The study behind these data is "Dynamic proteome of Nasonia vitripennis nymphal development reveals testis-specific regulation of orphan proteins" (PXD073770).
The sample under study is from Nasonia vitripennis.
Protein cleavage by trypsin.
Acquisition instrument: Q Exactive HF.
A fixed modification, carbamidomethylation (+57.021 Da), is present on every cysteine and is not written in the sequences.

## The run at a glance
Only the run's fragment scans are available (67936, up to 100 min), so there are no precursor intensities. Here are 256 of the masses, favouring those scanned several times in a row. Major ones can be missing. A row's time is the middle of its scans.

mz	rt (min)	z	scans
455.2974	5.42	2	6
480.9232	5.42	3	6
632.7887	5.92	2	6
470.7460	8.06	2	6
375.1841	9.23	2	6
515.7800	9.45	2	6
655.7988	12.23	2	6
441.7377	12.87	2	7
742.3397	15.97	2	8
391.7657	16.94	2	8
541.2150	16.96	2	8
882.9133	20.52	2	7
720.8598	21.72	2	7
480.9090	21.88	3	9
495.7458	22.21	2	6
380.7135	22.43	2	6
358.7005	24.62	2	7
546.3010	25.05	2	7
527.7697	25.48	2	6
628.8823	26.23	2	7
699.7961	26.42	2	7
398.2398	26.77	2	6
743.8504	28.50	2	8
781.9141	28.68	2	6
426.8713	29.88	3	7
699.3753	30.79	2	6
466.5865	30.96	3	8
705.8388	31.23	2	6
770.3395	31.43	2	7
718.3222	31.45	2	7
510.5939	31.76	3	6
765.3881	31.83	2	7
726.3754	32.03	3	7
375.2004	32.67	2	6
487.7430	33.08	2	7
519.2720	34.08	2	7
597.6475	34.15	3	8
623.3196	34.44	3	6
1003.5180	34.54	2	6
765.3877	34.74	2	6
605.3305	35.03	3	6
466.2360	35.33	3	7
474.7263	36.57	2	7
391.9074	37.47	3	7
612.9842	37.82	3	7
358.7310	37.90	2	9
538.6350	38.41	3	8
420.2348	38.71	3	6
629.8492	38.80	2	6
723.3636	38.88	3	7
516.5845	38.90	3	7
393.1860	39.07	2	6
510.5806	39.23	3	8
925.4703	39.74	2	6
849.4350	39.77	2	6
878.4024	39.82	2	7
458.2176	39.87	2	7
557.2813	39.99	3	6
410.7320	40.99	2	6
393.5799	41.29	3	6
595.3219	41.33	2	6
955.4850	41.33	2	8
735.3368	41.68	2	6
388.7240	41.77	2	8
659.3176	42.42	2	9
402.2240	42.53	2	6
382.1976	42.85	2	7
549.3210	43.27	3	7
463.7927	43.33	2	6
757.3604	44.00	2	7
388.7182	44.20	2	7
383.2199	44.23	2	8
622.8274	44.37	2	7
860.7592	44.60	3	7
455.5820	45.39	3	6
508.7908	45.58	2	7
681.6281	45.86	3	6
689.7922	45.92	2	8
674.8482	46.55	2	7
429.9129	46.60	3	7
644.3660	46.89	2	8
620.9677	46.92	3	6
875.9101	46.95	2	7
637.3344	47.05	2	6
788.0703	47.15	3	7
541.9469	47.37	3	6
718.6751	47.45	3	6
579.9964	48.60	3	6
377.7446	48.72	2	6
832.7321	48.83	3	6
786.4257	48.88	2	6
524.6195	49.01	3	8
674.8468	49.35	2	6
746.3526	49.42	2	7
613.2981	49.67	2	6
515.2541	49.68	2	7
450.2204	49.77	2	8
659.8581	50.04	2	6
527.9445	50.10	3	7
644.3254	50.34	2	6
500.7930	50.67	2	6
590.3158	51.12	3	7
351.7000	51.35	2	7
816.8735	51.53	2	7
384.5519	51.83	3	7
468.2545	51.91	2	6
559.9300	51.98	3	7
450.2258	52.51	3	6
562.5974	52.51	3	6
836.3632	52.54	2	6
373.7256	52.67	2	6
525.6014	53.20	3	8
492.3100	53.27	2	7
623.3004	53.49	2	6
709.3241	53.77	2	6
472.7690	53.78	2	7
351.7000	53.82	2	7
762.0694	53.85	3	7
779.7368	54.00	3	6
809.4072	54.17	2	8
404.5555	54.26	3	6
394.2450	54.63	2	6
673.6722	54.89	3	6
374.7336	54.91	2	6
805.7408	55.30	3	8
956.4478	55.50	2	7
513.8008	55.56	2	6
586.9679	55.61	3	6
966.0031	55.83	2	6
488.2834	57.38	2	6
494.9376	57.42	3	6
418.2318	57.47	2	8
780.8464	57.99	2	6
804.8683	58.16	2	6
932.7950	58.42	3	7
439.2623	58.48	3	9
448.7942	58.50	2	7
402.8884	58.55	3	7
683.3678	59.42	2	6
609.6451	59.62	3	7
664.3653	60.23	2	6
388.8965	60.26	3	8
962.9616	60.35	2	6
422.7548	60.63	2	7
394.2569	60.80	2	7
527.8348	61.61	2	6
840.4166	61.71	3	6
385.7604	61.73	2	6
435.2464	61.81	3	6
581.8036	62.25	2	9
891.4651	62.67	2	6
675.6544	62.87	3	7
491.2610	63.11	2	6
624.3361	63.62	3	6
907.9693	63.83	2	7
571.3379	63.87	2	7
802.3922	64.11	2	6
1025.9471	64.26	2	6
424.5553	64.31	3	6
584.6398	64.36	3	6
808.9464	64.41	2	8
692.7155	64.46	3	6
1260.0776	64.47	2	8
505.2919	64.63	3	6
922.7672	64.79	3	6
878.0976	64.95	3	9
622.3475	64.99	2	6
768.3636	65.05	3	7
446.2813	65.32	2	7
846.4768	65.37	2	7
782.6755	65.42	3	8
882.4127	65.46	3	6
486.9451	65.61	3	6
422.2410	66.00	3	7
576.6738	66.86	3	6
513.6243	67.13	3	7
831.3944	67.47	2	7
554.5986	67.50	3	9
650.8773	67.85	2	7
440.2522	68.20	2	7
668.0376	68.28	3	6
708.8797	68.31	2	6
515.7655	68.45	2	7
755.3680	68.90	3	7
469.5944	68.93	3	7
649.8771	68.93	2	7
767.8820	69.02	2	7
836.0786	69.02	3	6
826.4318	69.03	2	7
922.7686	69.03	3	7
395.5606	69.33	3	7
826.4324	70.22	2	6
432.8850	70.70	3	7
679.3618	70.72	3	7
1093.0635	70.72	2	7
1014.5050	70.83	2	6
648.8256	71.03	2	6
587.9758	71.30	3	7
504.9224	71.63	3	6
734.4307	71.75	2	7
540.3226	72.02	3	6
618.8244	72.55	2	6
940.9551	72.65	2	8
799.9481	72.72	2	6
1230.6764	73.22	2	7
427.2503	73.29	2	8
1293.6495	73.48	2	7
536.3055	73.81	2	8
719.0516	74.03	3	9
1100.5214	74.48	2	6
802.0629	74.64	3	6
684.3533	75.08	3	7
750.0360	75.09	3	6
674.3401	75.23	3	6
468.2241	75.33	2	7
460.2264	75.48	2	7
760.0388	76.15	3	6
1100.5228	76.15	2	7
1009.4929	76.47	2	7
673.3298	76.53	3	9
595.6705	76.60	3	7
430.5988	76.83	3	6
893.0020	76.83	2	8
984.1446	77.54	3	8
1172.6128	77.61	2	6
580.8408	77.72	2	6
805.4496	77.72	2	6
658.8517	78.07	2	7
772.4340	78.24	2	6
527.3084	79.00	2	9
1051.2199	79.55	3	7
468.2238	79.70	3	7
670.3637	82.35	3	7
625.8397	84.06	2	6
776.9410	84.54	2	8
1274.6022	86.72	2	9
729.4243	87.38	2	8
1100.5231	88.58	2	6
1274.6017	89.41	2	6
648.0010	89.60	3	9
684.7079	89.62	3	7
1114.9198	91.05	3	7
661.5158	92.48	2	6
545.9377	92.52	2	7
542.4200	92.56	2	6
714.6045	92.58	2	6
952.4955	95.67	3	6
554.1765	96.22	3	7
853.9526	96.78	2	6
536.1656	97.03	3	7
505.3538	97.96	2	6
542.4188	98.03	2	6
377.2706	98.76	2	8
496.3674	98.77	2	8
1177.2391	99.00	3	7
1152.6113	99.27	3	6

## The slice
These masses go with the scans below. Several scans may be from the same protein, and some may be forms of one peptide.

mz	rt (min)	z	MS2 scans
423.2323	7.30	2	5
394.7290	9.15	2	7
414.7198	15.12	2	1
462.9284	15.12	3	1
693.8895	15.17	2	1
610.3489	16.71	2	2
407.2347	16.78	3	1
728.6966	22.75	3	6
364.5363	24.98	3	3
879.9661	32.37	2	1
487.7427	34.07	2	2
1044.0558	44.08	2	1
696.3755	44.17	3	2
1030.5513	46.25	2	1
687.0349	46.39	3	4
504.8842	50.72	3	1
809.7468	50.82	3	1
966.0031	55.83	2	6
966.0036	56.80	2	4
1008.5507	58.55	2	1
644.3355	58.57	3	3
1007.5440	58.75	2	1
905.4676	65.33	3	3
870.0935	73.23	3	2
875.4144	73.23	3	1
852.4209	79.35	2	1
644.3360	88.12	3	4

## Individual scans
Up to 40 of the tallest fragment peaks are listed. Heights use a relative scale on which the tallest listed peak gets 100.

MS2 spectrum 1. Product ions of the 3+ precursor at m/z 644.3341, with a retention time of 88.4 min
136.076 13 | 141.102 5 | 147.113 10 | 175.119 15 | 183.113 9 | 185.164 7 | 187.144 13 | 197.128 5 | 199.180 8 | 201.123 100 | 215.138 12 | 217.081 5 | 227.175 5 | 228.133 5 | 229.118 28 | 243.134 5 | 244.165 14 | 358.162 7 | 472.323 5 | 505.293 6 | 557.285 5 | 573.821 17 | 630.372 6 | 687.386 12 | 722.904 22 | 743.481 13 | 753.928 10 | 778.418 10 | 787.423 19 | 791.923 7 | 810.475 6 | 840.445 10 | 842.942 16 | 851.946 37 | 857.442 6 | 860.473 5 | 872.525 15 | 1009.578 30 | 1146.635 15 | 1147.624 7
Putative peptide: DLEEANIHHESALAILR
Certainty: 0.90
Protein: Myosin heavy chain, muscle (A0A7M7QTN5)
Fragment annotation: 175.119 -> y1 | 199.180 -> IL-CO internal | 201.123 -> a2 | 215.138 -> LE-CO internal | 217.081 -> ES internal | 227.175 -> IL internal | 228.133 -> NI internal | 229.118 -> b2 | 243.134 -> LE internal | 358.162 -> b3 | 472.323 -> y4 | 505.293 -> y9++ | 573.821 -> y10++ | 630.372 -> y11++ | 687.386 -> y12++ | 722.904 -> y13++ | 743.481 -> y7 | 778.418 -> y14-H2O++ | 787.423 -> y14++ | 842.942 -> y15-H2O++ | 851.946 -> y15++ | 872.525 -> y8 | 1009.578 -> y9 | 1146.635 -> y10

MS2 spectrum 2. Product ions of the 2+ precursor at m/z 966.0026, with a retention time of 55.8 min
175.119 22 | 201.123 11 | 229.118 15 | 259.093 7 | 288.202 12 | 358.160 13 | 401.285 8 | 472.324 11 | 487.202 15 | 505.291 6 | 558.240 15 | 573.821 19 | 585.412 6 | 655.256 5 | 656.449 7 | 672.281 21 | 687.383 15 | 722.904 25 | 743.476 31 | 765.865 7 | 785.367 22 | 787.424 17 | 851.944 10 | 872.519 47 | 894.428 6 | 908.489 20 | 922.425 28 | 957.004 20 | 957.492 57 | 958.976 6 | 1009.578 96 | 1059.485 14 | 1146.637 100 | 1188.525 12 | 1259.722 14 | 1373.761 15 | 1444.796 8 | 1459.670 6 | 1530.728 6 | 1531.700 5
The same neutral mass as scan 1, in a different charge state, but 33 min earlier. Shared peaks include scan 1's y9, y9++, y10, y10++, y12++, y13++, y14++ and y15++.
Putative peptide: DLEEANIHHESALAILR
Certainty: 0.99
Protein: Myosin heavy chain, muscle (A0A7M7QTN5)
Fragment annotation: 175.119 -> y1 | 201.123 -> a2 | 229.118 -> b2 | 259.093 -> EE internal | 288.202 -> y2 | 358.160 -> b3 | 401.285 -> y3 | 472.324 -> y4 | 487.202 -> b4 | 505.291 -> y9++ | 558.240 -> b5 | 573.821 -> y10++ | 585.412 -> y5 | 655.256 -> b6-NH3 | 656.449 -> y6 | 672.281 -> b6 | 687.383 -> y12++ | 722.904 -> y13++ | 743.476 -> y7 | 765.865 -> b14++ | 785.367 -> b7 | 787.424 -> y14++ | 851.944 -> y15++ | 872.519 -> y8 | 894.428 -> a8 | 908.489 -> y16++ | 922.425 -> b8 | 957.004 -> precursor-H2O++ | 957.492 -> precursor-NH3++ | 1009.578 -> y9 | 1059.485 -> b9 | 1146.637 -> y10 | 1188.525 -> b10 | 1259.722 -> y11 | 1373.761 -> y12 | 1444.796 -> y13 | 1459.670 -> b13 | 1530.728 -> b14

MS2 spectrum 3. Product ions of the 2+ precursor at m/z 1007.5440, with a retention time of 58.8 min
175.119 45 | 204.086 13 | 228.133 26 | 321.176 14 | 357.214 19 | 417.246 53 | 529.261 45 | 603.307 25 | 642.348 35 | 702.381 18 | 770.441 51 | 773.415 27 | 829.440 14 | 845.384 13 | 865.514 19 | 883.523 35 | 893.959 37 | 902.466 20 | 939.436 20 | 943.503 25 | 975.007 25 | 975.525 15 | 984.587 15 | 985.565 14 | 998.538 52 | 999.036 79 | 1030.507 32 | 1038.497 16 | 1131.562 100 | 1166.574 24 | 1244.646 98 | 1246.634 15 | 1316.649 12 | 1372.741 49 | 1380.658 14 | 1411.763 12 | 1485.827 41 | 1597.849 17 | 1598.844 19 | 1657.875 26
Putative peptide: KVEGDLKLTQEAVADLER
Certainty: 0.99
Protein: Myosin heavy chain, muscle (A0A7M7QTN5)
Fragment annotation: 175.119 -> y1 | 357.214 -> b3 | 417.246 -> y3 | 529.261 -> b5 | 603.307 -> y5 | 642.348 -> b6 | 702.381 -> y6 | 770.441 -> b7 | 773.415 -> y7 | 829.440 -> y15++ | 865.514 -> b8-H2O | 883.523 -> b8 | 893.959 -> y16++ | 902.466 -> y8 | 943.503 -> y17++ | 998.538 -> precursor-H2O++ | 999.036 -> precursor-NH3++ | 1030.507 -> y9 | 1131.562 -> y10 | 1244.646 -> y11 | 1372.741 -> y12 | 1411.763 -> b13 | 1485.827 -> y13 | 1597.849 -> b15 | 1598.844 -> b15 isotope | 1657.875 -> y15
Looks chimeric with: STDTTEDVQVDNFEISSK [z=2] - 321.176 -> y3 | 939.436 -> y8 | 1166.574 -> y10 | 1380.658 -> y12

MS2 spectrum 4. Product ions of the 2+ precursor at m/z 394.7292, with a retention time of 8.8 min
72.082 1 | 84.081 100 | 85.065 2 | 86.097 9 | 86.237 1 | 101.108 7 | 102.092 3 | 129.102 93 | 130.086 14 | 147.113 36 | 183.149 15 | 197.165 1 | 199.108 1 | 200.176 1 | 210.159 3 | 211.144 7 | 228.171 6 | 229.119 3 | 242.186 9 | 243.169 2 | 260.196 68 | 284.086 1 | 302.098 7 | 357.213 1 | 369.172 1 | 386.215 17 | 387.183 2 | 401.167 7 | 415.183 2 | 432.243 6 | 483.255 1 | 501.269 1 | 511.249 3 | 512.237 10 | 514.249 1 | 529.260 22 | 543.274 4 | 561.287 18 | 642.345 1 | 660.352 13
Against scan 3, this peptide measures about 1225.63 Da lighter. Recurring here: scan 3's b3, b5 and b6. Moved by the same mass: scan 3's y12 to 147.113 (y1 here), y13 to 260.196 (y2 here), y15 to 432.243 (y4 here).
Putative peptide: KVEGDLK
Certainty: 0.99
Protein: Myosin heavy chain, muscle (A0A7M7QTN5)
Fragment annotation: 72.082 -> immonium V | 84.081 -> immonium K-NH3 | 86.097 -> immonium L/I | 101.108 -> a1 | 129.102 -> y1-H2O | 130.086 -> y1-NH3 | 147.113 -> y1 | 199.108 -> b4-NH3++ | 200.176 -> a2 | 210.159 -> b2-H2O | 211.144 -> b2-NH3 | 228.171 -> b2 | 229.119 -> VE internal | 242.186 -> y2-H2O | 243.169 -> y2-NH3 | 260.196 -> y2 | 284.086 -> EGD-H2O internal | 302.098 -> EGD internal | 357.213 -> b3 | 386.215 -> precursor-NH3++ | 401.167 -> VEGD internal | 415.183 -> EGDL internal | 432.243 -> y4 | 501.269 -> a5 | 511.249 -> b5-H2O | 512.237 -> b5-NH3 | 529.260 -> b5 | 543.274 -> y5-H2O | 561.287 -> y5 | 642.345 -> b6 | 660.352 -> y6

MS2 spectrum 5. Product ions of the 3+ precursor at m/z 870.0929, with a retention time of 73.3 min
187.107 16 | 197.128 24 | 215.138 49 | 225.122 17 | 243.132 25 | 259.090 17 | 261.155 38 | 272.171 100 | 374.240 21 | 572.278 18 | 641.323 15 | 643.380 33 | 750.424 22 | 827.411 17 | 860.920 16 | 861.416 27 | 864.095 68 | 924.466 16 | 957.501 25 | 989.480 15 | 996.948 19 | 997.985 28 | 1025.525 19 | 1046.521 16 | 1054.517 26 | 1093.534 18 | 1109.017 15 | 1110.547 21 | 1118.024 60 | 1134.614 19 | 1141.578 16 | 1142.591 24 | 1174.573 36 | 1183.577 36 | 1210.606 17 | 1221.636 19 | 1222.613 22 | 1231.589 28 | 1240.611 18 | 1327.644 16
Putative peptide: ELEELGERLEEAGGATSAQIELNK plus a sodium ion in place of a proton (+21.982 Da), site not determined
Certainty: 0.40
Next best: other (0.60)
Protein: Myosin heavy chain, muscle (A0A7M7QTN5), if the peptide is right
Fragment annotation: 215.138 -> a2 | 225.122 -> b2-H2O | 243.132 -> b2 | 259.090 -> EE internal | 261.155 -> y2 | 374.240 -> y3 | 641.323 -> y13++ | 864.095 -> precursor-H2O+++ | 924.466 -> y8 | 989.480 -> y19-NH3++ | 997.985 -> y19++ | 1025.525 -> y9 | 1109.017 -> b21-H2O++ | 1110.547 -> y21-NH3++ | 1118.024 -> b21++ | 1174.573 -> b22++ | 1183.577 -> y22++ | 1210.606 -> y12 | 1231.589 -> b23++ | 1327.644 -> b11

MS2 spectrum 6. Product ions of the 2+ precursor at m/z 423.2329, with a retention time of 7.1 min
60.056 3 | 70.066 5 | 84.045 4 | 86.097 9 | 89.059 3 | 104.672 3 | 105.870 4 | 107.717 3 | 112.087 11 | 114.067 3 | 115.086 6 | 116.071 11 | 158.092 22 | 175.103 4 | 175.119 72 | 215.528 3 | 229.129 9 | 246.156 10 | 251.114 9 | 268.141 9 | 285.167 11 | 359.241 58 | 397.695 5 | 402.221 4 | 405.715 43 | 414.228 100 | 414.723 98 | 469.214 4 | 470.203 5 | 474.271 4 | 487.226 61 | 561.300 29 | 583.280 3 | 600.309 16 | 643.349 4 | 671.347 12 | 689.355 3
Putative peptide: QRSDLAR
Certainty: 0.99
Protein: Myosin heavy chain, muscle (A0A7M7QTN5)
Fragment annotation: 84.045 -> immonium Q-NH3 | 86.097 -> immonium L/I | 112.087 -> immonium R-NH3 | 158.092 -> y1-NH3 | 175.119 -> y1 | 229.129 -> y2-NH3 | 246.156 -> y2 | 268.141 -> b2-NH3 | 285.167 -> b2 | 359.241 -> y3 | 414.228 -> precursor-H2O++ | 414.723 -> precursor-NH3++ | 469.214 -> b4-H2O | 470.203 -> b4-NH3 | 474.271 -> y4 | 487.226 -> b4 | 561.300 -> y5 | 583.280 -> b5-NH3 | 600.309 -> b5 | 643.349 -> a6 | 671.347 -> b6

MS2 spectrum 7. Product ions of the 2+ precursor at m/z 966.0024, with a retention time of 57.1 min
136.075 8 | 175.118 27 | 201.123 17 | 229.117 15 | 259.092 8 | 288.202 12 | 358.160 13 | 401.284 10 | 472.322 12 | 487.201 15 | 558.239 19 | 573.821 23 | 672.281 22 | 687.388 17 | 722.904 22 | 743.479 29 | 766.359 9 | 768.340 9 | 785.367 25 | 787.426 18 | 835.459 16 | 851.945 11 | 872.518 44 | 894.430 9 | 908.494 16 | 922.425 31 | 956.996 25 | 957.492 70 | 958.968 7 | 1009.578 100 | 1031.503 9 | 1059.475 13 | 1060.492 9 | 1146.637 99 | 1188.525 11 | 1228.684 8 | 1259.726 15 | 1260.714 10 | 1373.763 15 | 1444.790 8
Same precursor as scan 2. Recurring here: that scan's y11, y12, y12++, y13, y13++, y14++, y15++ and y16++.
Putative peptide: DLEEANIHHESALAILR
Certainty: 0.99
Protein: Myosin heavy chain, muscle (A0A7M7QTN5)
Fragment annotation: 175.118 -> y1 | 201.123 -> a2 | 229.117 -> b2 | 259.092 -> EE internal | 288.202 -> y2 | 358.160 -> b3 | 401.284 -> y3 | 472.322 -> y4 | 487.201 -> b4 | 558.239 -> b5 | 573.821 -> y10++ | 672.281 -> b6 | 687.388 -> y12++ | 722.904 -> y13++ | 743.479 -> y7 | 768.340 -> b7-NH3 | 785.367 -> b7 | 787.426 -> y14++ | 851.945 -> y15++ | 872.518 -> y8 | 894.430 -> a8 | 908.494 -> y16++ | 922.425 -> b8 | 956.996 -> precursor-H2O++ | 957.492 -> precursor-NH3++ | 1009.578 -> y9 | 1059.475 -> b9 | 1146.637 -> y10 | 1188.525 -> b10 | 1259.726 -> y11 | 1373.763 -> y12 | 1444.790 -> y13

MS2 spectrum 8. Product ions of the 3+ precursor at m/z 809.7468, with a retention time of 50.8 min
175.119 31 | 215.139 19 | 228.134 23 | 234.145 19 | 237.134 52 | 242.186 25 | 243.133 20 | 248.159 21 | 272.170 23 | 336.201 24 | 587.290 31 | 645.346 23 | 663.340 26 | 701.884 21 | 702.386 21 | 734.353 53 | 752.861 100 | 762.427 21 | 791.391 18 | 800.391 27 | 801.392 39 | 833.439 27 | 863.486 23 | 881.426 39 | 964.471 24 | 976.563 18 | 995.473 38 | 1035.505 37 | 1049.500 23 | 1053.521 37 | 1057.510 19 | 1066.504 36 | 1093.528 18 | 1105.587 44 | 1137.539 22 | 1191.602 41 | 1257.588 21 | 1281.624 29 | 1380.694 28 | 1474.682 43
Putative peptide: LKAPPSHTVTADAAANFFNSNPR picked at isotope +1
Certainty: 0.90
Protein: Circadian clock-controlled protein (100114918, A0A7M7G8G3)
Fragment annotation: 175.119 -> y1 | 242.186 -> b2 | 272.170 -> y2 | 587.290 -> y5 | 645.346 -> b13++ | 734.353 -> y6 | 881.426 -> y7 | 995.473 -> y8 | 1057.510 -> y20++ | 1066.504 -> y9 | 1137.539 -> y10

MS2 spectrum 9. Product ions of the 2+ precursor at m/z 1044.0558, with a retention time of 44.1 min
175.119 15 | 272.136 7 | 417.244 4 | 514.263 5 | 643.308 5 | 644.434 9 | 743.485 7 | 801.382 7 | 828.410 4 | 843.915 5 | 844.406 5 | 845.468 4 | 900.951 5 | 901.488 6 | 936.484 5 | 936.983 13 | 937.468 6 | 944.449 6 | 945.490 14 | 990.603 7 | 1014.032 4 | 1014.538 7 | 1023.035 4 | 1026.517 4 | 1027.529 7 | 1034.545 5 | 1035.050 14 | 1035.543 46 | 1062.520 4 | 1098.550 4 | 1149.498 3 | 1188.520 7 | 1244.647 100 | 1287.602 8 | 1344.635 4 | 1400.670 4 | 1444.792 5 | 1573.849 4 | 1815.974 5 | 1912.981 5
Against scan 2, this peptide measures about 156.11 Da heavier. The peaks in common include that scan's y1, y7 and y13. Moved by the same mass, divided by the ion's charge: scan 2's b3 to 514.263 (b4 here), b4 to 643.308 (b5 here), b10 to 1344.635 (b11 here), b14++ to 843.915 (b15++ here).
Putative peptide: RDLEEANIHHESALAILR
Certainty: 0.90
Protein: Myosin heavy chain, muscle (A0A7M7QTN5)
Fragment annotation: 175.119 -> y1 | 272.136 -> b2 | 514.263 -> b4 | 643.308 -> b5 | 743.485 -> y7 | 843.915 -> b15++ | 1035.050 -> precursor-H2O++ | 1035.543 -> precursor-NH3++ | 1344.635 -> b11 | 1444.792 -> y13 | 1573.849 -> y14 | 1815.974 -> y16 | 1912.981 -> b17

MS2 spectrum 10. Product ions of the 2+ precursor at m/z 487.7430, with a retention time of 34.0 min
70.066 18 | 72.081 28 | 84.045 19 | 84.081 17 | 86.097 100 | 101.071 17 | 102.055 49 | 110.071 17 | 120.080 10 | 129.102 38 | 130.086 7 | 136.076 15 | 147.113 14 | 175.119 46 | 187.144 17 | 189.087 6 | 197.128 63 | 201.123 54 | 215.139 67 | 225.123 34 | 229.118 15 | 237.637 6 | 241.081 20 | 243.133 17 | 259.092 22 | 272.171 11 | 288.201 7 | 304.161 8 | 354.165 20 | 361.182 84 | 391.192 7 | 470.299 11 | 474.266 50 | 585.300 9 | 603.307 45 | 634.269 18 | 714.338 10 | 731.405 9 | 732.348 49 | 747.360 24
Putative peptide: ELEELGER
Certainty: 0.99
Protein: Myosin heavy chain, muscle (A0A7M7QTN5)
Fragment annotation: 84.045 -> immonium E-H2O | 86.097 -> immonium L/I | 102.055 -> a1 | 175.119 -> y1 | 215.139 -> a2 | 225.123 -> b2-H2O | 237.637 -> y4++ | 241.081 -> EE-H2O internal | 243.133 -> b2 | 259.092 -> EE internal | 304.161 -> y2 | 354.165 -> b3-H2O | 361.182 -> y3 | 474.266 -> y4 | 585.300 -> y5-H2O | 603.307 -> y5 | 714.338 -> y6-H2O | 732.348 -> y6

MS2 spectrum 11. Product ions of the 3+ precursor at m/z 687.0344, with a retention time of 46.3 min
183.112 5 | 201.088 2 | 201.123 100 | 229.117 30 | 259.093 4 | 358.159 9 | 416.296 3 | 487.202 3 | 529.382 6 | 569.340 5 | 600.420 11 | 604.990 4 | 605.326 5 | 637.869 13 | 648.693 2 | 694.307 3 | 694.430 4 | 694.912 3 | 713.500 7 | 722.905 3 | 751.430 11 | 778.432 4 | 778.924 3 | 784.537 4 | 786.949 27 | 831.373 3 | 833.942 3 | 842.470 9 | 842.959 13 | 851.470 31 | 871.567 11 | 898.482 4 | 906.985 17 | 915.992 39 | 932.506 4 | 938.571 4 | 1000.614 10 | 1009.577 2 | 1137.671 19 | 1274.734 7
Against scan 2, this peptide measures about 128.09 Da heavier. The peaks in common include that scan's b2, b3 and b4. Moved by the same mass: that scan's y2 to 416.296 (y3 here), y3 to 529.382 (y4 here), y4 to 600.420 (y5 here), y5 to 713.500 (y6 here), y6 to 784.537 (y7 here).
Putative peptide: DLEEANIHHESALAILRK
Certainty: 0.99
Protein: Myosin heavy chain, muscle (A0A7M7QTN5)
Fragment annotation: 201.088 -> EA internal | 201.123 -> a2 | 229.117 -> b2 | 259.093 -> EE internal | 358.159 -> b3 | 416.296 -> y3 | 487.202 -> b4 | 529.382 -> y4 | 569.340 -> y10++ | 600.420 -> y5 | 637.869 -> y11++ | 648.693 -> y17+++ | 713.500 -> y6 | 751.430 -> y13++ | 778.432 -> y14-NH3++ | 784.537 -> y7 | 786.949 -> y14++ | 842.470 -> y15-H2O++ | 842.959 -> y15-NH3++ | 851.470 -> y15++ | 871.567 -> y8 | 906.985 -> y16-H2O++ | 915.992 -> y16++ | 1000.614 -> y9 | 1137.671 -> y10 | 1274.734 -> y11

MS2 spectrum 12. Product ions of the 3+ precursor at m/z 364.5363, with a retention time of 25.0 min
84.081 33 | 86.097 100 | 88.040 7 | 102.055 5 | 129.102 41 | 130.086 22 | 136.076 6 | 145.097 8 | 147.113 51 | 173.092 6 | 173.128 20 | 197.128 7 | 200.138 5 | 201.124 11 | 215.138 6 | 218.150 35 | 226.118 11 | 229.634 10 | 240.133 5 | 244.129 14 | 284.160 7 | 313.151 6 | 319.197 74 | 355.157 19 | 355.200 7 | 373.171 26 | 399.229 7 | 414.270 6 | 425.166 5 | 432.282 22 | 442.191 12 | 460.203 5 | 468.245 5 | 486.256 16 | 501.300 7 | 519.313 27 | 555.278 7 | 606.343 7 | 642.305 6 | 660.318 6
Putative peptide: DKELSSLTAK
Certainty: 0.99
Protein: Myosin heavy chain, muscle (A0A7M7QTN5)
Fragment annotation: 84.081 -> immonium K-NH3 | 86.097 -> immonium L/I | 88.040 -> a1 | 102.055 -> immonium E | 129.102 -> y1-H2O | 130.086 -> y1-NH3 | 145.097 -> TA-CO internal | 147.113 -> y1 | 173.092 -> TA internal | 197.128 -> LT-H2O internal | 200.138 -> y2-H2O | 201.124 -> y2-NH3 | 215.138 -> LT internal | 218.150 -> y2 | 226.118 -> b2-H2O | 244.129 -> b2 | 319.197 -> y3 | 355.157 -> b3-H2O | 373.171 -> b3 | 414.270 -> y4-H2O | 432.282 -> y4 | 468.245 -> b4-H2O | 486.256 -> b4 | 501.300 -> y5-H2O | 519.313 -> y5 | 555.278 -> b5-H2O | 606.343 -> y6 | 642.305 -> b6-H2O | 660.318 -> b6

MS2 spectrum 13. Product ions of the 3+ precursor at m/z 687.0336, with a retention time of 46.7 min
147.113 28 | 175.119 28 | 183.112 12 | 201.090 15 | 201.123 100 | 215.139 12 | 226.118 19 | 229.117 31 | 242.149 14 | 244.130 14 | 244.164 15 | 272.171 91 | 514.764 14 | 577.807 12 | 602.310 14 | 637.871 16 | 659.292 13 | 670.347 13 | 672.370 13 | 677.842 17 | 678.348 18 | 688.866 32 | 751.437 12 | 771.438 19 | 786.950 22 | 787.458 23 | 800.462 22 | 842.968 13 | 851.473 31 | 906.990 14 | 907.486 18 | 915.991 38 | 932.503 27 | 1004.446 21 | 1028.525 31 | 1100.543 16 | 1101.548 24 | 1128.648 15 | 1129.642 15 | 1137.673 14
The same precursor as scan 11 and at about the same time. Recurring here: scan 11's b2, y10, y11++, y13++, y14++, y15++ and y16++.
Putative peptide: DLEEANIHHESALAILRK
Certainty: 0.90
Protein: Myosin heavy chain, muscle (A0A7M7QTN5)
Fragment annotation: 147.113 -> y1 | 201.123 -> a2 | 229.117 -> b2 | 637.871 -> y11++ | 751.437 -> y13++ | 786.950 -> y14++ | 787.458 -> y14++ isotope | 842.968 -> y15-NH3++ | 851.473 -> y15++ | 906.990 -> y16-H2O++ | 907.486 -> y16-NH3++ | 915.991 -> y16++ | 1137.673 -> y10

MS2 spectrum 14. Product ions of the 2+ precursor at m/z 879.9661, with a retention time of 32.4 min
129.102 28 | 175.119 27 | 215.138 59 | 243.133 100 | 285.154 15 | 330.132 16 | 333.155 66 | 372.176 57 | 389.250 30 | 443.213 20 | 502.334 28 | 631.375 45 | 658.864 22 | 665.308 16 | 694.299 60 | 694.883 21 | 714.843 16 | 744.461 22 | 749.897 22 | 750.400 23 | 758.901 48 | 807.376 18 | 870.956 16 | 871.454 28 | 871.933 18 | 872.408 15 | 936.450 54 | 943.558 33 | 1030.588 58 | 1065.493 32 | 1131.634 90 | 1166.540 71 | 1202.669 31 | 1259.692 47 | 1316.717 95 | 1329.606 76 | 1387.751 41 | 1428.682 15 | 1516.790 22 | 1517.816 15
Putative peptide: LEEAGGATSAQIELNKK
Certainty: 0.99
Protein: Myosin heavy chain, muscle (A0A7M7QTN5)
Fragment annotation: 129.102 -> y1-H2O | 215.138 -> a2 | 243.133 -> b2 | 330.132 -> EEA internal | 372.176 -> b3 | 389.250 -> y3 | 443.213 -> b4 | 502.334 -> y4 | 631.375 -> y5 | 658.864 -> y13++ | 744.461 -> y6 | 749.897 -> y15-H2O++ | 750.400 -> y15-H2O++ isotope | 758.901 -> y15++ | 870.956 -> precursor-H2O++ | 871.454 -> precursor-NH3++ | 943.558 -> y8 | 1030.588 -> y9 | 1131.634 -> y10 | 1202.669 -> y11 | 1259.692 -> y12 | 1316.717 -> y13 | 1387.751 -> y14 | 1516.790 -> y15
Looks chimeric with: FGQVYTEGGKPSGYDR [z=2] - 175.119 -> y1 | 333.155 -> b3 | 936.450 -> y9 | 1065.493 -> y10 | 1166.540 -> y11 | 1329.606 -> y12 | 1428.682 -> y13

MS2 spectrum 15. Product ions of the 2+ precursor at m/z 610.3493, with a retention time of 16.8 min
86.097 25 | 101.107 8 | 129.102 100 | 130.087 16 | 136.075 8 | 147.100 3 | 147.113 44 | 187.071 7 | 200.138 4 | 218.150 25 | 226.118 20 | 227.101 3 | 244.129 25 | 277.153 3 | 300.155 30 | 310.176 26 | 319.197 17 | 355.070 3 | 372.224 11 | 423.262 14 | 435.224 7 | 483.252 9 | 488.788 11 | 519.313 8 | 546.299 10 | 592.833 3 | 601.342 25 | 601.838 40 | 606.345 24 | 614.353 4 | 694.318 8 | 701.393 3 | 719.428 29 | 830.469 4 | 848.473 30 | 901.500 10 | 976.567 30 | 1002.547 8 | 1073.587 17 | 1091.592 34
Against scan 12, the neutral mass is about 128.10 Da heavier. Recurring here: that scan's y1, y2, y3, y5 and y6. Shifted by that mass: that scan's b2 to 372.224 (b3 here), b4 to 614.353 (b5 here).
Putative peptide: KDKELSSLTAK
Certainty: 0.99
Protein: Myosin heavy chain, muscle (A0A7M7QTN5)
Fragment annotation: 86.097 -> immonium L/I | 101.107 -> a1 | 129.102 -> y1-H2O | 130.087 -> y1-NH3 | 147.113 -> y1 | 200.138 -> y2-H2O | 218.150 -> y2 | 226.118 -> b2-H2O | 227.101 -> b2-NH3 | 244.129 -> b2 | 319.197 -> y3 | 372.224 -> b3 | 483.252 -> b4-H2O | 488.788 -> y9++ | 519.313 -> y5 | 546.299 -> y10++ | 601.342 -> precursor-H2O++ | 601.838 -> precursor-NH3++ | 606.345 -> y6 | 614.353 -> b5 | 719.428 -> y7 | 830.469 -> y8-H2O | 848.473 -> y8 | 901.500 -> b8 | 976.567 -> y9 | 1002.547 -> b9 | 1073.587 -> b10 | 1091.592 -> y10

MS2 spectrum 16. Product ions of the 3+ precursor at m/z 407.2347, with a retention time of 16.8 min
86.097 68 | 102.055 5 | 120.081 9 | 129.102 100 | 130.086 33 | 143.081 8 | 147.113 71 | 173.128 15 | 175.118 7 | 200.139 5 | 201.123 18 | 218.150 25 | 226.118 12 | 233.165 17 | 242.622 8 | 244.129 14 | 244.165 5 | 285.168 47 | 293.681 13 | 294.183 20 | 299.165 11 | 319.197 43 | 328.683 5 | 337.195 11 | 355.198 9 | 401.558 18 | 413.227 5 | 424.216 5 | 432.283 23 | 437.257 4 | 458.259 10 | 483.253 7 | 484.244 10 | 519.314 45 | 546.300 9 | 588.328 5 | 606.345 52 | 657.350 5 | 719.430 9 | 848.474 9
The same neutral mass as scan 15, at another charge and at about the same time. Recurring here: that scan's y1, y2, y3, y5, y6, y7, y8 and y10++.
Putative peptide: KDKELSSLTAK
Certainty: 0.99
Protein: Myosin heavy chain, muscle (A0A7M7QTN5)
Fragment annotation: 86.097 -> immonium L/I | 102.055 -> immonium E | 129.102 -> y1-H2O | 130.086 -> y1-NH3 | 147.113 -> y1 | 200.139 -> y2-H2O | 201.123 -> y2-NH3 | 218.150 -> y2 | 226.118 -> b2-H2O | 242.622 -> b4-NH3++ | 244.129 -> b2 | 299.165 -> b5-NH3++ | 319.197 -> y3 | 355.198 -> b3-NH3 | 401.558 -> precursor-NH3+++ | 432.283 -> y4 | 458.259 -> KELS internal | 483.253 -> b4-H2O | 484.244 -> b4-NH3 | 519.314 -> y5 | 546.300 -> y10++ | 606.345 -> y6 | 719.430 -> y7 | 848.474 -> y8

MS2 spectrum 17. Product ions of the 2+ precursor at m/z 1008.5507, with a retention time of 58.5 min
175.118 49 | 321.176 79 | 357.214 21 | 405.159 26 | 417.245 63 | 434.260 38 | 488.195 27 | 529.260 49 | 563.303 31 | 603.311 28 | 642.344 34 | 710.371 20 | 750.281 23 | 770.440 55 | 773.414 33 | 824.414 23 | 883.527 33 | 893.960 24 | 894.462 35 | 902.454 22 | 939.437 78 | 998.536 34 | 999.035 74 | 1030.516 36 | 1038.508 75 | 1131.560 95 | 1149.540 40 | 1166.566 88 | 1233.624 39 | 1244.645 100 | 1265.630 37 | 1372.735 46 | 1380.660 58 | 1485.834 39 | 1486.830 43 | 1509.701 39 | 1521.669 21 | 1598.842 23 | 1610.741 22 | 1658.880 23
Putative peptide: KVEGDLKLTQEAVADLER picked at isotope +2
Certainty: 0.99
Protein: Myosin heavy chain, muscle (A0A7M7QTN5)
Fragment annotation: 175.118 -> y1 | 357.214 -> b3 | 417.245 -> y3 | 529.260 -> b5 | 603.311 -> y5 | 642.344 -> b6 | 770.440 -> b7 | 773.414 -> y7 | 883.527 -> b8 | 893.960 -> y16++ | 894.462 -> y16++ isotope | 902.454 -> y8 | 998.536 -> precursor-H2O++ | 999.035 -> precursor-NH3++ | 1030.516 -> y9 | 1131.560 -> y10 | 1244.645 -> y11 | 1372.735 -> y12 | 1485.834 -> y13 | 1486.830 -> y13 isotope

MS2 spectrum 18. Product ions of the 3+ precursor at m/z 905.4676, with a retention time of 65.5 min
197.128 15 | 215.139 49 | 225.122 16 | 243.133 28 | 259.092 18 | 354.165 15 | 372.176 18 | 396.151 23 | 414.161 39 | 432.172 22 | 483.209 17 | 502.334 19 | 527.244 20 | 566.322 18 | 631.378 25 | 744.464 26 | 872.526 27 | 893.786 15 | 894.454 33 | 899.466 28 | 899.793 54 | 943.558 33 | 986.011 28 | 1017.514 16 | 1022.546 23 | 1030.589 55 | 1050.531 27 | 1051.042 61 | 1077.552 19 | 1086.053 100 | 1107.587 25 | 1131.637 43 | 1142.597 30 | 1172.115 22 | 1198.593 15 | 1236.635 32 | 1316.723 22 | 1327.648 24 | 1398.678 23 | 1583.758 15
Against scan 14, the neutral mass is about 955.46 Da heavier. Shared peaks include that scan's y4, y5, y6, y8, y9, y10 and y13. Moved by the same mass, divided by the ion's charge: scan 14's b2 to 1198.593 (b10 here), b3 to 1327.648 (b11 here), b4 to 1398.678 (b12 here), y15++ to 1236.635 (y23++ here).
Putative peptide: ELEELGERLEEAGGATSAQIELNKK
Certainty: 0.99
Protein: Myosin heavy chain, muscle (A0A7M7QTN5)
Fragment annotation: 215.139 -> a2 | 225.122 -> b2-H2O | 243.133 -> b2 | 259.092 -> EE internal | 354.165 -> b3-H2O | 372.176 -> b3 | 483.209 -> b4-H2O | 502.334 -> y4 | 566.322 -> y10++ | 631.378 -> y5 | 744.464 -> y6 | 872.526 -> y7 | 899.466 -> precursor-H2O+++ | 899.793 -> precursor-NH3+++ | 943.558 -> y8 | 1022.546 -> y19++ | 1030.589 -> y9 | 1051.042 -> y20++ | 1107.587 -> y21++ | 1131.637 -> y10 | 1172.115 -> y22++ | 1198.593 -> b10 | 1236.635 -> y23++ | 1316.723 -> y13 | 1327.648 -> b11 | 1398.678 -> b12 | 1583.758 -> b15

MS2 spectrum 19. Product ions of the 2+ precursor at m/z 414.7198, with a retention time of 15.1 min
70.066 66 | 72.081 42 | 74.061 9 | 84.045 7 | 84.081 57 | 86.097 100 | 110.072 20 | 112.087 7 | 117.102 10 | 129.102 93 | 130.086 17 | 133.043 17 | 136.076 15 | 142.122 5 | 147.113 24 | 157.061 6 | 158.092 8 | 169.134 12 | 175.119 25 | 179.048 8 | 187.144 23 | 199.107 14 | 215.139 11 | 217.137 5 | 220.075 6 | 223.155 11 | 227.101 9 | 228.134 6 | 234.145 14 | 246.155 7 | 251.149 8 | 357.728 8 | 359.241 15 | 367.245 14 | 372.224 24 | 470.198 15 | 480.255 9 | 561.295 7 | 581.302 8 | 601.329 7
Compared with scan 6, this peptide measures about 17.03 Da lighter. Shared peaks include that scan's y1, y2, y3 and y5. Shifted by that mass: that scan's b4 to 470.198.
Putative peptide: [Gln->pyro-Glu]-QRSDLAR
Certainty: 0.99
Protein: Myosin heavy chain, muscle (A0A7M7QTN5)
Fragment annotation: 84.045 -> a1 | 86.097 -> immonium L/I | 112.087 -> immonium R-NH3 | 158.092 -> y1-NH3 | 175.119 -> y1 | 246.155 -> y2 | 359.241 -> y3 | 470.198 -> b4 | 561.295 -> y5

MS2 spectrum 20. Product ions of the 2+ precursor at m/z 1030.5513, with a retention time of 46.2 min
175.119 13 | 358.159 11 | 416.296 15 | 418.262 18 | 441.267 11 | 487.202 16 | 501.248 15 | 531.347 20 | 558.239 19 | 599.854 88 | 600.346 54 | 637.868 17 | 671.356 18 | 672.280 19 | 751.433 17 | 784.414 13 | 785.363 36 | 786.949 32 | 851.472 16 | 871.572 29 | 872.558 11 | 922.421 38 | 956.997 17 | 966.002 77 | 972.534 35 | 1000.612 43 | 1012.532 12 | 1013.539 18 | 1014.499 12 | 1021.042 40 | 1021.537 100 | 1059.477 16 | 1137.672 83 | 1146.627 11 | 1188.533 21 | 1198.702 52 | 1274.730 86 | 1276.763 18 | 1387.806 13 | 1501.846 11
Putative peptide: DLEEANIHHESALAILRK picked at isotope +1
Certainty: 0.99
Protein: Myosin heavy chain, muscle (A0A7M7QTN5)
Fragment annotation: 358.159 -> b3 | 416.296 -> y3 | 487.202 -> b4 | 558.239 -> b5 | 637.868 -> y11++ | 672.280 -> b6 | 751.433 -> y13++ | 785.363 -> b7 | 786.949 -> y14++ | 851.472 -> y15++ | 871.572 -> y8 | 922.421 -> b8 | 956.997 -> b17++ | 972.534 -> y17++ | 1000.612 -> y9 | 1021.042 -> precursor-H2O++ | 1021.537 -> precursor-NH3++ | 1059.477 -> b9 | 1137.672 -> y10 | 1188.533 -> b10 | 1274.730 -> y11 | 1387.806 -> y12 | 1501.846 -> y13

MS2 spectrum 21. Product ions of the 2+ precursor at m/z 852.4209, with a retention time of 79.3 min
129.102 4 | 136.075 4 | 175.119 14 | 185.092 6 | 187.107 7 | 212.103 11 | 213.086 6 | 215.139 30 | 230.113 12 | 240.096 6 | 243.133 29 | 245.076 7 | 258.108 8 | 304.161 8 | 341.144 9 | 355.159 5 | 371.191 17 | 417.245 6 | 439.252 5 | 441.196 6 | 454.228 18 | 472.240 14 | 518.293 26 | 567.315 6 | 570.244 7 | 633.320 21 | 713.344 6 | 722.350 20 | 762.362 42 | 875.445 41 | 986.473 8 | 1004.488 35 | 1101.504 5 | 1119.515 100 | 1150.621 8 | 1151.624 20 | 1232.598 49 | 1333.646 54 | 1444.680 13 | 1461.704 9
Putative peptide: LEQTLDELEDTLER
Certainty: 0.99
Protein: Myosin heavy chain, muscle (A0A7M7QTN5)
Fragment annotation: 175.119 -> y1 | 212.103 -> QT-H2O internal | 215.139 -> a2 | 230.113 -> QT internal | 240.096 -> EQ-H2O internal | 243.133 -> b2 | 245.076 -> DE internal | 258.108 -> EQ internal | 304.161 -> y2 | 371.191 -> b3 | 417.245 -> y3 | 454.228 -> b4-H2O | 472.240 -> b4 | 518.293 -> y4 | 567.315 -> b5-H2O | 633.320 -> y5 | 722.350 -> y12-H2O++ | 762.362 -> y6 | 875.445 -> y7 | 986.473 -> y8-H2O | 1004.488 -> y8 | 1101.504 -> y9-H2O | 1119.515 -> y9 | 1232.598 -> y10 | 1333.646 -> y11 | 1444.680 -> y12-NH3 | 1461.704 -> y12

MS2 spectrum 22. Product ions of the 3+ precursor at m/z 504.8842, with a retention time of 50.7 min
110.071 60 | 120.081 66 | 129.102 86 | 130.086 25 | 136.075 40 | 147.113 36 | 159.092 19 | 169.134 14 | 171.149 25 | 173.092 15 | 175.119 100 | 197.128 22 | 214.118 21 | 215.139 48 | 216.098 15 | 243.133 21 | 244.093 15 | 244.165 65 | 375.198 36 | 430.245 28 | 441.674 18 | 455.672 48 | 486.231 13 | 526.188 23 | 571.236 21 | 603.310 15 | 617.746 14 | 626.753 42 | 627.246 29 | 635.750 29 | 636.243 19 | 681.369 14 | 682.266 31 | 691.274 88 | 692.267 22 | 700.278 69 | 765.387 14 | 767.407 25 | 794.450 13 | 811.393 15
Putative peptide: IEELEEEVEAER plus a calcium ion in place of two protons (+37.947 Da), site not determined
Certainty: 0.90
Protein: Myosin heavy chain, muscle (A0A7M7QTN5)
Fragment annotation: 175.119 -> y1 | 215.139 -> a2 | 243.133 -> b2 | 375.198 -> y3 | 486.231 -> y4-H2O | 571.236 -> y9++ | 603.310 -> y5 | 626.753 -> y10-H2O++ | 627.246 -> y10-NH3++ | 691.274 -> y11-H2O++ | 700.278 -> y11++

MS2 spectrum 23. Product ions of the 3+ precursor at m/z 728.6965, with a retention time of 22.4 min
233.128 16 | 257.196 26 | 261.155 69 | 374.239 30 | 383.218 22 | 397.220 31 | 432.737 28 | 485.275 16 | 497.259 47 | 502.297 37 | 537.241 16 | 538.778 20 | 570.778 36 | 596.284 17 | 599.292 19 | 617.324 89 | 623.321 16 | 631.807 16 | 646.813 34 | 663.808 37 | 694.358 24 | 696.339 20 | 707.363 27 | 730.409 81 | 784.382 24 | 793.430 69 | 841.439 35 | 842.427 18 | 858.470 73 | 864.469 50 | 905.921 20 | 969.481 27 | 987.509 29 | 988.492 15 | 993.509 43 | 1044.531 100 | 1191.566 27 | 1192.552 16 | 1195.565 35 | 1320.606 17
Putative peptide: KKHNDAVAEM[Oxidation]GEQIDQLNK
Certainty: 0.99
Protein: Myosin heavy chain, muscle (A0A7M7QTN5)
Fragment annotation: 257.196 -> b2 | 261.155 -> y2 | 374.239 -> y3 | 397.220 -> b7++ | 432.737 -> b8++ | 485.275 -> y4-NH3 | 497.259 -> b9++ | 502.297 -> y4 | 570.778 -> b10++ | 596.284 -> y10++ | 599.292 -> b11++ | 617.324 -> y5 | 623.321 -> b5 | 663.808 -> b12++ | 694.358 -> b6 | 707.363 -> precursor-CH4SO+++ | 730.409 -> y6 | 784.382 -> b14++ | 793.430 -> b7 | 841.439 -> y7-NH3 | 858.470 -> y7 | 864.469 -> b8 | 905.921 -> b16++ | 987.509 -> y8 | 993.509 -> b9 | 1044.531 -> y9 | 1191.566 -> y10 | 1320.606 -> y11

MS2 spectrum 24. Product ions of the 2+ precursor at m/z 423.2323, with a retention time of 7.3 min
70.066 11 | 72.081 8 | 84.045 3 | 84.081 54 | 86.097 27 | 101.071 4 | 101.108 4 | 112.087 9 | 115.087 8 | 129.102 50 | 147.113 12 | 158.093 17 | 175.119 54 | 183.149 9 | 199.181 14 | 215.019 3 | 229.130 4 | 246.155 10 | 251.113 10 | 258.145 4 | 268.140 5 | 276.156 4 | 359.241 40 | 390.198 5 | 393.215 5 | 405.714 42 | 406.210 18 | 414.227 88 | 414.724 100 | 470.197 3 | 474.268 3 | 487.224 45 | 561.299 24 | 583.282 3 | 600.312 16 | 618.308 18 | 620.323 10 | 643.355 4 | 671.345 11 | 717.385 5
Same precursor as scan 6 and at about the same time. Shared peaks include scan 6's b4, b5, b6, y1, y2, y3, y4 and y5.
Putative peptide: QRSDLAR
Certainty: 0.99
Protein: Myosin heavy chain, muscle (A0A7M7QTN5)
Fragment annotation: 84.045 -> immonium Q-NH3 | 86.097 -> immonium L/I | 101.071 -> a1 | 112.087 -> immonium R-NH3 | 158.093 -> y1-NH3 | 175.119 -> y1 | 229.130 -> y2-NH3 | 246.155 -> y2 | 268.140 -> b2-NH3 | 359.241 -> y3 | 414.227 -> precursor-H2O++ | 414.724 -> precursor-NH3++ | 470.197 -> b4-NH3 | 474.268 -> y4 | 487.224 -> b4 | 561.299 -> y5 | 583.282 -> b5-NH3 | 600.312 -> b5 | 643.355 -> a6 | 671.345 -> b6

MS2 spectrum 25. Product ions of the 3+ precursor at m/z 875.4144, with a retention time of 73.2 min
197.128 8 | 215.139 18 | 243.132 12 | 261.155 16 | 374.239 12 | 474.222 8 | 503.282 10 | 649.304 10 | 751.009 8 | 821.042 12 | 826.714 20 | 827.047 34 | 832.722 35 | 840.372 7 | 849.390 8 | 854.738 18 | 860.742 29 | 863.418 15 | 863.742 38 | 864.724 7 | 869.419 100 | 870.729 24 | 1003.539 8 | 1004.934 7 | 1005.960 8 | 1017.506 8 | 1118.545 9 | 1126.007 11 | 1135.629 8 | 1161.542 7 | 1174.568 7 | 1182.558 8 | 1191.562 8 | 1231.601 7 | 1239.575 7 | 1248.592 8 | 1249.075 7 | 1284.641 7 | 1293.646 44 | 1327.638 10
Putative peptide: no confident match

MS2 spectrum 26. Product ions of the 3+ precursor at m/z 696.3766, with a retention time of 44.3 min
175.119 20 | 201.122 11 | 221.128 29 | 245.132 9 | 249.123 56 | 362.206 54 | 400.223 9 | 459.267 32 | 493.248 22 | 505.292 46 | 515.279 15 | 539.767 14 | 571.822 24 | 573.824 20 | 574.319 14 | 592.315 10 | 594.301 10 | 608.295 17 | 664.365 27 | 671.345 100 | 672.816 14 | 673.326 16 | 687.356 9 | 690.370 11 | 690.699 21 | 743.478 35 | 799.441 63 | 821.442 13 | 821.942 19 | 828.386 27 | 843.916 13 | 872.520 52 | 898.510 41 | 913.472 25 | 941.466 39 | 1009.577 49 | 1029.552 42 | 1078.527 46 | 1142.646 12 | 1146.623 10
Same neutral mass as scan 9, at another charge and at about the same time. Shared peaks include that scan's b15++, y1 and y7.
Putative peptide: RDLEEANIHHESALAILR
Certainty: 0.90
Protein: Myosin heavy chain, muscle (A0A7M7QTN5)
Fragment annotation: 175.119 -> y1 | 249.123 -> b4-NH3++ | 505.292 -> y9++ | 539.767 -> b9++ | 573.824 -> y10++ | 608.295 -> b10++ | 672.816 -> b11++ | 690.370 -> precursor-H2O+++ | 690.699 -> precursor-NH3+++ | 743.478 -> y7 | 828.386 -> b7 | 843.916 -> b15++ | 872.520 -> y8 | 913.472 -> a8 | 941.466 -> b8 | 1009.577 -> y9 | 1078.527 -> b9

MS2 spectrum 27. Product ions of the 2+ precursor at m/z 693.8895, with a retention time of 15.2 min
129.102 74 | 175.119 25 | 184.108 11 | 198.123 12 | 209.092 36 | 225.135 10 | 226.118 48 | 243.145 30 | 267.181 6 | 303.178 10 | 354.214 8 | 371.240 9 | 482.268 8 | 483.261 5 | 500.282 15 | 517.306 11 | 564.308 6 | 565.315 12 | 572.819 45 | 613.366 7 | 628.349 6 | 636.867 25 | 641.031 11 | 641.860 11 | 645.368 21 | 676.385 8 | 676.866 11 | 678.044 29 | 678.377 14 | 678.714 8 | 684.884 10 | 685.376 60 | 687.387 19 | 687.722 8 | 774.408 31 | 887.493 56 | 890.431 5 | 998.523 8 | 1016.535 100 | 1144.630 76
Putative peptide: NKKELEQTIQR
Certainty: 0.99
Protein: Myosin heavy chain, muscle (A0A7M7QTN5)
Fragment annotation: 175.119 -> y1 | 225.135 -> b2-H2O | 226.118 -> b2-NH3 | 243.145 -> b2 | 303.178 -> y2 | 354.214 -> b3-NH3 | 371.240 -> b3 | 482.268 -> b4-H2O | 483.261 -> b4-NH3 | 500.282 -> b4 | 517.306 -> y4 | 564.308 -> y9-NH3++ | 572.819 -> y9++ | 613.366 -> b5 | 636.867 -> y10++ | 645.368 -> y5 | 684.884 -> precursor-H2O++ | 685.376 -> precursor-NH3++ | 774.408 -> y6 | 887.493 -> y7 | 998.523 -> y8-H2O | 1016.535 -> y8 | 1144.630 -> y9

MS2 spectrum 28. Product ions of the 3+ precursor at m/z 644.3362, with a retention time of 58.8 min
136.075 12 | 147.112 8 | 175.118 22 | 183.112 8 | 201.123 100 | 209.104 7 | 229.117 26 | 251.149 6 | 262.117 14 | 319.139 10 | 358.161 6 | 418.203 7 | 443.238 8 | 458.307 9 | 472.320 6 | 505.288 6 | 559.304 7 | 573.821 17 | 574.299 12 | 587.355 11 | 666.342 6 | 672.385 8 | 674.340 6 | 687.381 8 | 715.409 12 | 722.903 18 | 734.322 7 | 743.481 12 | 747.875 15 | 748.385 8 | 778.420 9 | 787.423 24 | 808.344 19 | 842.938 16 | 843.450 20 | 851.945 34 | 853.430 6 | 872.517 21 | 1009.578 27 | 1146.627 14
Same neutral mass as scan 7, in a different charge state, but 2 min later. The peaks in common include scan 7's y8, y9, y10, y10++, y12++, y13++, y14++ and y15++.
Putative peptide: DLEEANIHHESALAILR
Certainty: 0.99
Protein: Myosin heavy chain, muscle (A0A7M7QTN5)
Fragment annotation: 175.118 -> y1 | 201.123 -> a2 | 229.117 -> b2 | 251.149 -> IH internal | 358.161 -> b3 | 472.320 -> y4 | 505.288 -> y9++ | 573.821 -> y10++ | 687.381 -> y12++ | 722.903 -> y13++ | 743.481 -> y7 | 778.420 -> y14-H2O++ | 787.423 -> y14++ | 842.938 -> y15-H2O++ | 851.945 -> y15++ | 872.517 -> y8 | 1009.578 -> y9 | 1146.627 -> y10

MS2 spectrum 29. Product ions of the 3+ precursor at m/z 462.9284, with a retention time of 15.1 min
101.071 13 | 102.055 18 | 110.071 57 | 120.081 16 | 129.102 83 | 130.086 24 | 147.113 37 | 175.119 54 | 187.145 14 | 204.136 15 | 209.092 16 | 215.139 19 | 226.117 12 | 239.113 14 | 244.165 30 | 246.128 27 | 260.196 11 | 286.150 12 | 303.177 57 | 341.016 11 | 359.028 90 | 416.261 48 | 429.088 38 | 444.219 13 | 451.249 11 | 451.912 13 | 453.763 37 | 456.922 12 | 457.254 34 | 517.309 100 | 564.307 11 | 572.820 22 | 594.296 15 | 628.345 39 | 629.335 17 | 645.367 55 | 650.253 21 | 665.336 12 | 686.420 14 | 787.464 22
The same neutral mass as scan 27, in a different charge state and at about the same time. Recurring here: that scan's y1, y2, y4, y5 and y9++.
Putative peptide: NKKELEQTIQR
Certainty: 0.98
Protein: Myosin heavy chain, muscle (A0A7M7QTN5)
Fragment annotation: 101.071 -> immonium Q | 102.055 -> immonium E | 175.119 -> y1 | 226.117 -> b2-NH3 | 286.150 -> y2-NH3 | 303.177 -> y2 | 416.261 -> y3 | 456.922 -> precursor-H2O+++ | 457.254 -> precursor-NH3+++ | 517.309 -> y4 | 564.307 -> y9-NH3++ | 572.820 -> y9++ | 628.345 -> y5-NH3 | 645.367 -> y5

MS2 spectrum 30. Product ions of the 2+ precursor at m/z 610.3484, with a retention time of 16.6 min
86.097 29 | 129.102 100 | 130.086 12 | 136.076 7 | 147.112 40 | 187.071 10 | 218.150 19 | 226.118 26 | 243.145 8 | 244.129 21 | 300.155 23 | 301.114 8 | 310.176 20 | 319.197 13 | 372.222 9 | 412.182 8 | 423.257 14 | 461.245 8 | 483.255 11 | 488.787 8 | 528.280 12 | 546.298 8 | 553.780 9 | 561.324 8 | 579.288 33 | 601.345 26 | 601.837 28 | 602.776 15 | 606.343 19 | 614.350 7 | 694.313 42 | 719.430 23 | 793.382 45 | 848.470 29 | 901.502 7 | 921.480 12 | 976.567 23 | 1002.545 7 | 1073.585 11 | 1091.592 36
The same neutral mass as scan 16, at another charge and at about the same time. The peaks in common include that scan's b2, y1, y2, y3, y6, y7, y8 and y10++.
Putative peptide: KDKELSSLTAK
Certainty: 0.99
Protein: Myosin heavy chain, muscle (A0A7M7QTN5)
Fragment annotation: 86.097 -> immonium L/I | 129.102 -> y1-H2O | 130.086 -> y1-NH3 | 147.112 -> y1 | 218.150 -> y2 | 226.118 -> b2-H2O | 244.129 -> b2 | 319.197 -> y3 | 372.222 -> b3 | 483.255 -> b4-H2O | 488.787 -> y9++ | 546.298 -> y10++ | 601.345 -> precursor-H2O++ | 601.837 -> precursor-NH3++ | 606.343 -> y6 | 614.350 -> b5 | 719.430 -> y7 | 848.470 -> y8 | 901.502 -> b8 | 976.567 -> y9 | 1002.545 -> b9 | 1073.585 -> b10 | 1091.592 -> y10
Looks chimeric with: DANKVDSGPYR [z=2] - 187.071 -> b2 | 301.114 -> b3 | 528.280 -> b5 | 579.288 -> y5 | 694.313 -> y6 | 793.382 -> y7 | 921.480 -> y8

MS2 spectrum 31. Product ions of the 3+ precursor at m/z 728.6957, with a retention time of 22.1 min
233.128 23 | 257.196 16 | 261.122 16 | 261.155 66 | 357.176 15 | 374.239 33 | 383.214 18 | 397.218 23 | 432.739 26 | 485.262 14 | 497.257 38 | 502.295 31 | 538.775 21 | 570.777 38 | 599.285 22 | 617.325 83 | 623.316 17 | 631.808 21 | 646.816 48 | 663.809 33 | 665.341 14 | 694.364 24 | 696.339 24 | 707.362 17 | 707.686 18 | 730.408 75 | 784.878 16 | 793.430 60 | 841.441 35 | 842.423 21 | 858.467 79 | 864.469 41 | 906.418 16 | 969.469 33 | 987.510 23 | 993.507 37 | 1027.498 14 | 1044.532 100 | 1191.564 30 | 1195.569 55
Same precursor as scan 23 and at about the same time. Shared peaks include scan 23's y3, y4, y5, y6, y7, y8, y9 and y10.
Putative peptide: KKHNDAVAEM[Oxidation]GEQIDQLNK
Certainty: 0.99
Protein: Myosin heavy chain, muscle (A0A7M7QTN5)
Fragment annotation: 257.196 -> b2 | 261.155 -> y2 | 357.176 -> QID internal | 374.239 -> y3 | 397.218 -> b7++ | 432.739 -> b8++ | 497.257 -> b9++ | 502.295 -> y4 | 570.777 -> b10++ | 599.285 -> b11++ | 617.325 -> y5 | 663.809 -> b12++ | 694.364 -> b6 | 707.362 -> precursor-CH4SO+++ | 730.408 -> y6 | 793.430 -> b7 | 841.441 -> y7-NH3 | 858.467 -> y7 | 864.469 -> b8 | 987.510 -> y8 | 993.507 -> b9 | 1027.498 -> y9-NH3 | 1044.532 -> y9 | 1191.564 -> y10

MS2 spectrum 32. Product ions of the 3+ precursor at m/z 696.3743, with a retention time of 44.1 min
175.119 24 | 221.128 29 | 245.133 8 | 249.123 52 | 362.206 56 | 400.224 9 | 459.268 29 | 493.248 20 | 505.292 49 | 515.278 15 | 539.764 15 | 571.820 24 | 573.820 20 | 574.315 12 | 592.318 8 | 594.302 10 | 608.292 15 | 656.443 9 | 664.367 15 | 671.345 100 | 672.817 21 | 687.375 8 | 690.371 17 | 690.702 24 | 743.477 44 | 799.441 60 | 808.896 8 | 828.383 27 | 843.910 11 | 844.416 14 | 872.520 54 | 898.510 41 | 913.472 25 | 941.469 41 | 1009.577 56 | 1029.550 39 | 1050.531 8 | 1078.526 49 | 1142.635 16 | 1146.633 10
The same neutral mass as scan 9, at another charge and at about the same time. Shared peaks include that scan's b15++, y1 and y7.
Putative peptide: RDLEEANIHHESALAILR
Certainty: 0.99
Protein: Myosin heavy chain, muscle (A0A7M7QTN5)
Fragment annotation: 175.119 -> y1 | 249.123 -> b4-NH3++ | 505.292 -> y9++ | 539.764 -> b9++ | 573.820 -> y10++ | 608.292 -> b10++ | 656.443 -> y6 | 672.817 -> b11++ | 690.371 -> precursor-H2O+++ | 690.702 -> precursor-H2O+++ isotope | 743.477 -> y7 | 828.383 -> b7 | 843.910 -> b15++ | 844.416 -> b15++ isotope | 872.520 -> y8 | 913.472 -> a8 | 941.469 -> b8 | 1009.577 -> y9 | 1050.531 -> a9 | 1078.526 -> b9 | 1146.633 -> y10

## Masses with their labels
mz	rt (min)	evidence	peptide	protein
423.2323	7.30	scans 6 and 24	QRSDLAR	Myosin heavy chain, muscle (A0A7M7QTN5)
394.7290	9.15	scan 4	KVEGDLK	Myosin heavy chain, muscle (A0A7M7QTN5)
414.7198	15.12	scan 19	[Gln->pyro-Glu]-QRSDLAR	Myosin heavy chain, muscle (A0A7M7QTN5)
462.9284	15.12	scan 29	NKKELEQTIQR	Myosin heavy chain, muscle (A0A7M7QTN5)
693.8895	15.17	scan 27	NKKELEQTIQR	Myosin heavy chain, muscle (A0A7M7QTN5)
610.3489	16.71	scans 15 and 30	KDKELSSLTAK	Myosin heavy chain, muscle (A0A7M7QTN5)
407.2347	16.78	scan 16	KDKELSSLTAK	Myosin heavy chain, muscle (A0A7M7QTN5)
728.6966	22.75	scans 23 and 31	KKHNDAVAEM[Oxidation]GEQIDQLNK	Myosin heavy chain, muscle (A0A7M7QTN5)
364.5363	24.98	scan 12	DKELSSLTAK	Myosin heavy chain, muscle (A0A7M7QTN5)
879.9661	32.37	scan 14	LEEAGGATSAQIELNKK	Myosin heavy chain, muscle (A0A7M7QTN5)
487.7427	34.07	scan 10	ELEELGER	Myosin heavy chain, muscle (A0A7M7QTN5)
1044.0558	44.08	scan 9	RDLEEANIHHESALAILR	Myosin heavy chain, muscle (A0A7M7QTN5)
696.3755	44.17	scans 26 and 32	RDLEEANIHHESALAILR	Myosin heavy chain, muscle (A0A7M7QTN5)
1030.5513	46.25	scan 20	DLEEANIHHESALAILRK picked at isotope +1	Myosin heavy chain, muscle (A0A7M7QTN5)
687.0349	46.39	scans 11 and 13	DLEEANIHHESALAILRK	Myosin heavy chain, muscle (A0A7M7QTN5)
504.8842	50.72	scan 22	IEELEEEVEAER with a calcium ion in place of two protons (+37.947 Da) (unlocalised)	Myosin heavy chain, muscle (A0A7M7QTN5)
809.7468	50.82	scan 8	LKAPPSHTVTADAAANFFNSNPR picked at isotope +1	Circadian clock-controlled protein (A0A7M7G8G3)
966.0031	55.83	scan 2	DLEEANIHHESALAILR	Myosin heavy chain, muscle (A0A7M7QTN5)
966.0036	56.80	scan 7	DLEEANIHHESALAILR	Myosin heavy chain, muscle (A0A7M7QTN5)
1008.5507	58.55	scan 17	KVEGDLKLTQEAVADLER picked at isotope +2	Myosin heavy chain, muscle (A0A7M7QTN5)
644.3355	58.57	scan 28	DLEEANIHHESALAILR	Myosin heavy chain, muscle (A0A7M7QTN5)
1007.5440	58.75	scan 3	KVEGDLKLTQEAVADLER	Myosin heavy chain, muscle (A0A7M7QTN5)
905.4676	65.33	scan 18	ELEELGERLEEAGGATSAQIELNKK	Myosin heavy chain, muscle (A0A7M7QTN5)
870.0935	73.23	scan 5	ELEELGERLEEAGGATSAQIELNK with a sodium ion in place of a proton (+21.982 Da); the site is not settled (only a guess)	Myosin heavy chain, muscle (A0A7M7QTN5), if the peptide is right
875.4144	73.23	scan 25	unknown	-
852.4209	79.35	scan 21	LEQTLDELEDTLER	Myosin heavy chain, muscle (A0A7M7QTN5)
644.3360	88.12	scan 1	DLEEANIHHESALAILR	Myosin heavy chain, muscle (A0A7M7QTN5)

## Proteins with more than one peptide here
- Scans 1, 2, 3, 4, 6, 7, 9, 10, 11, 12, 13, 14, 15, 16, 17, 18, 19, 20, 21, 22, 23, 24, 26, 27, 28, 29, 30, 31 and 32: 15 peptides of Myosin heavy chain, muscle (A0A7M7QTN5). These scans cover residues 1029-1042, 1056-1095, 1117-1128, 1137-1168 and 1178-1214 of its 1965 residues. Scan 5 may belong here too.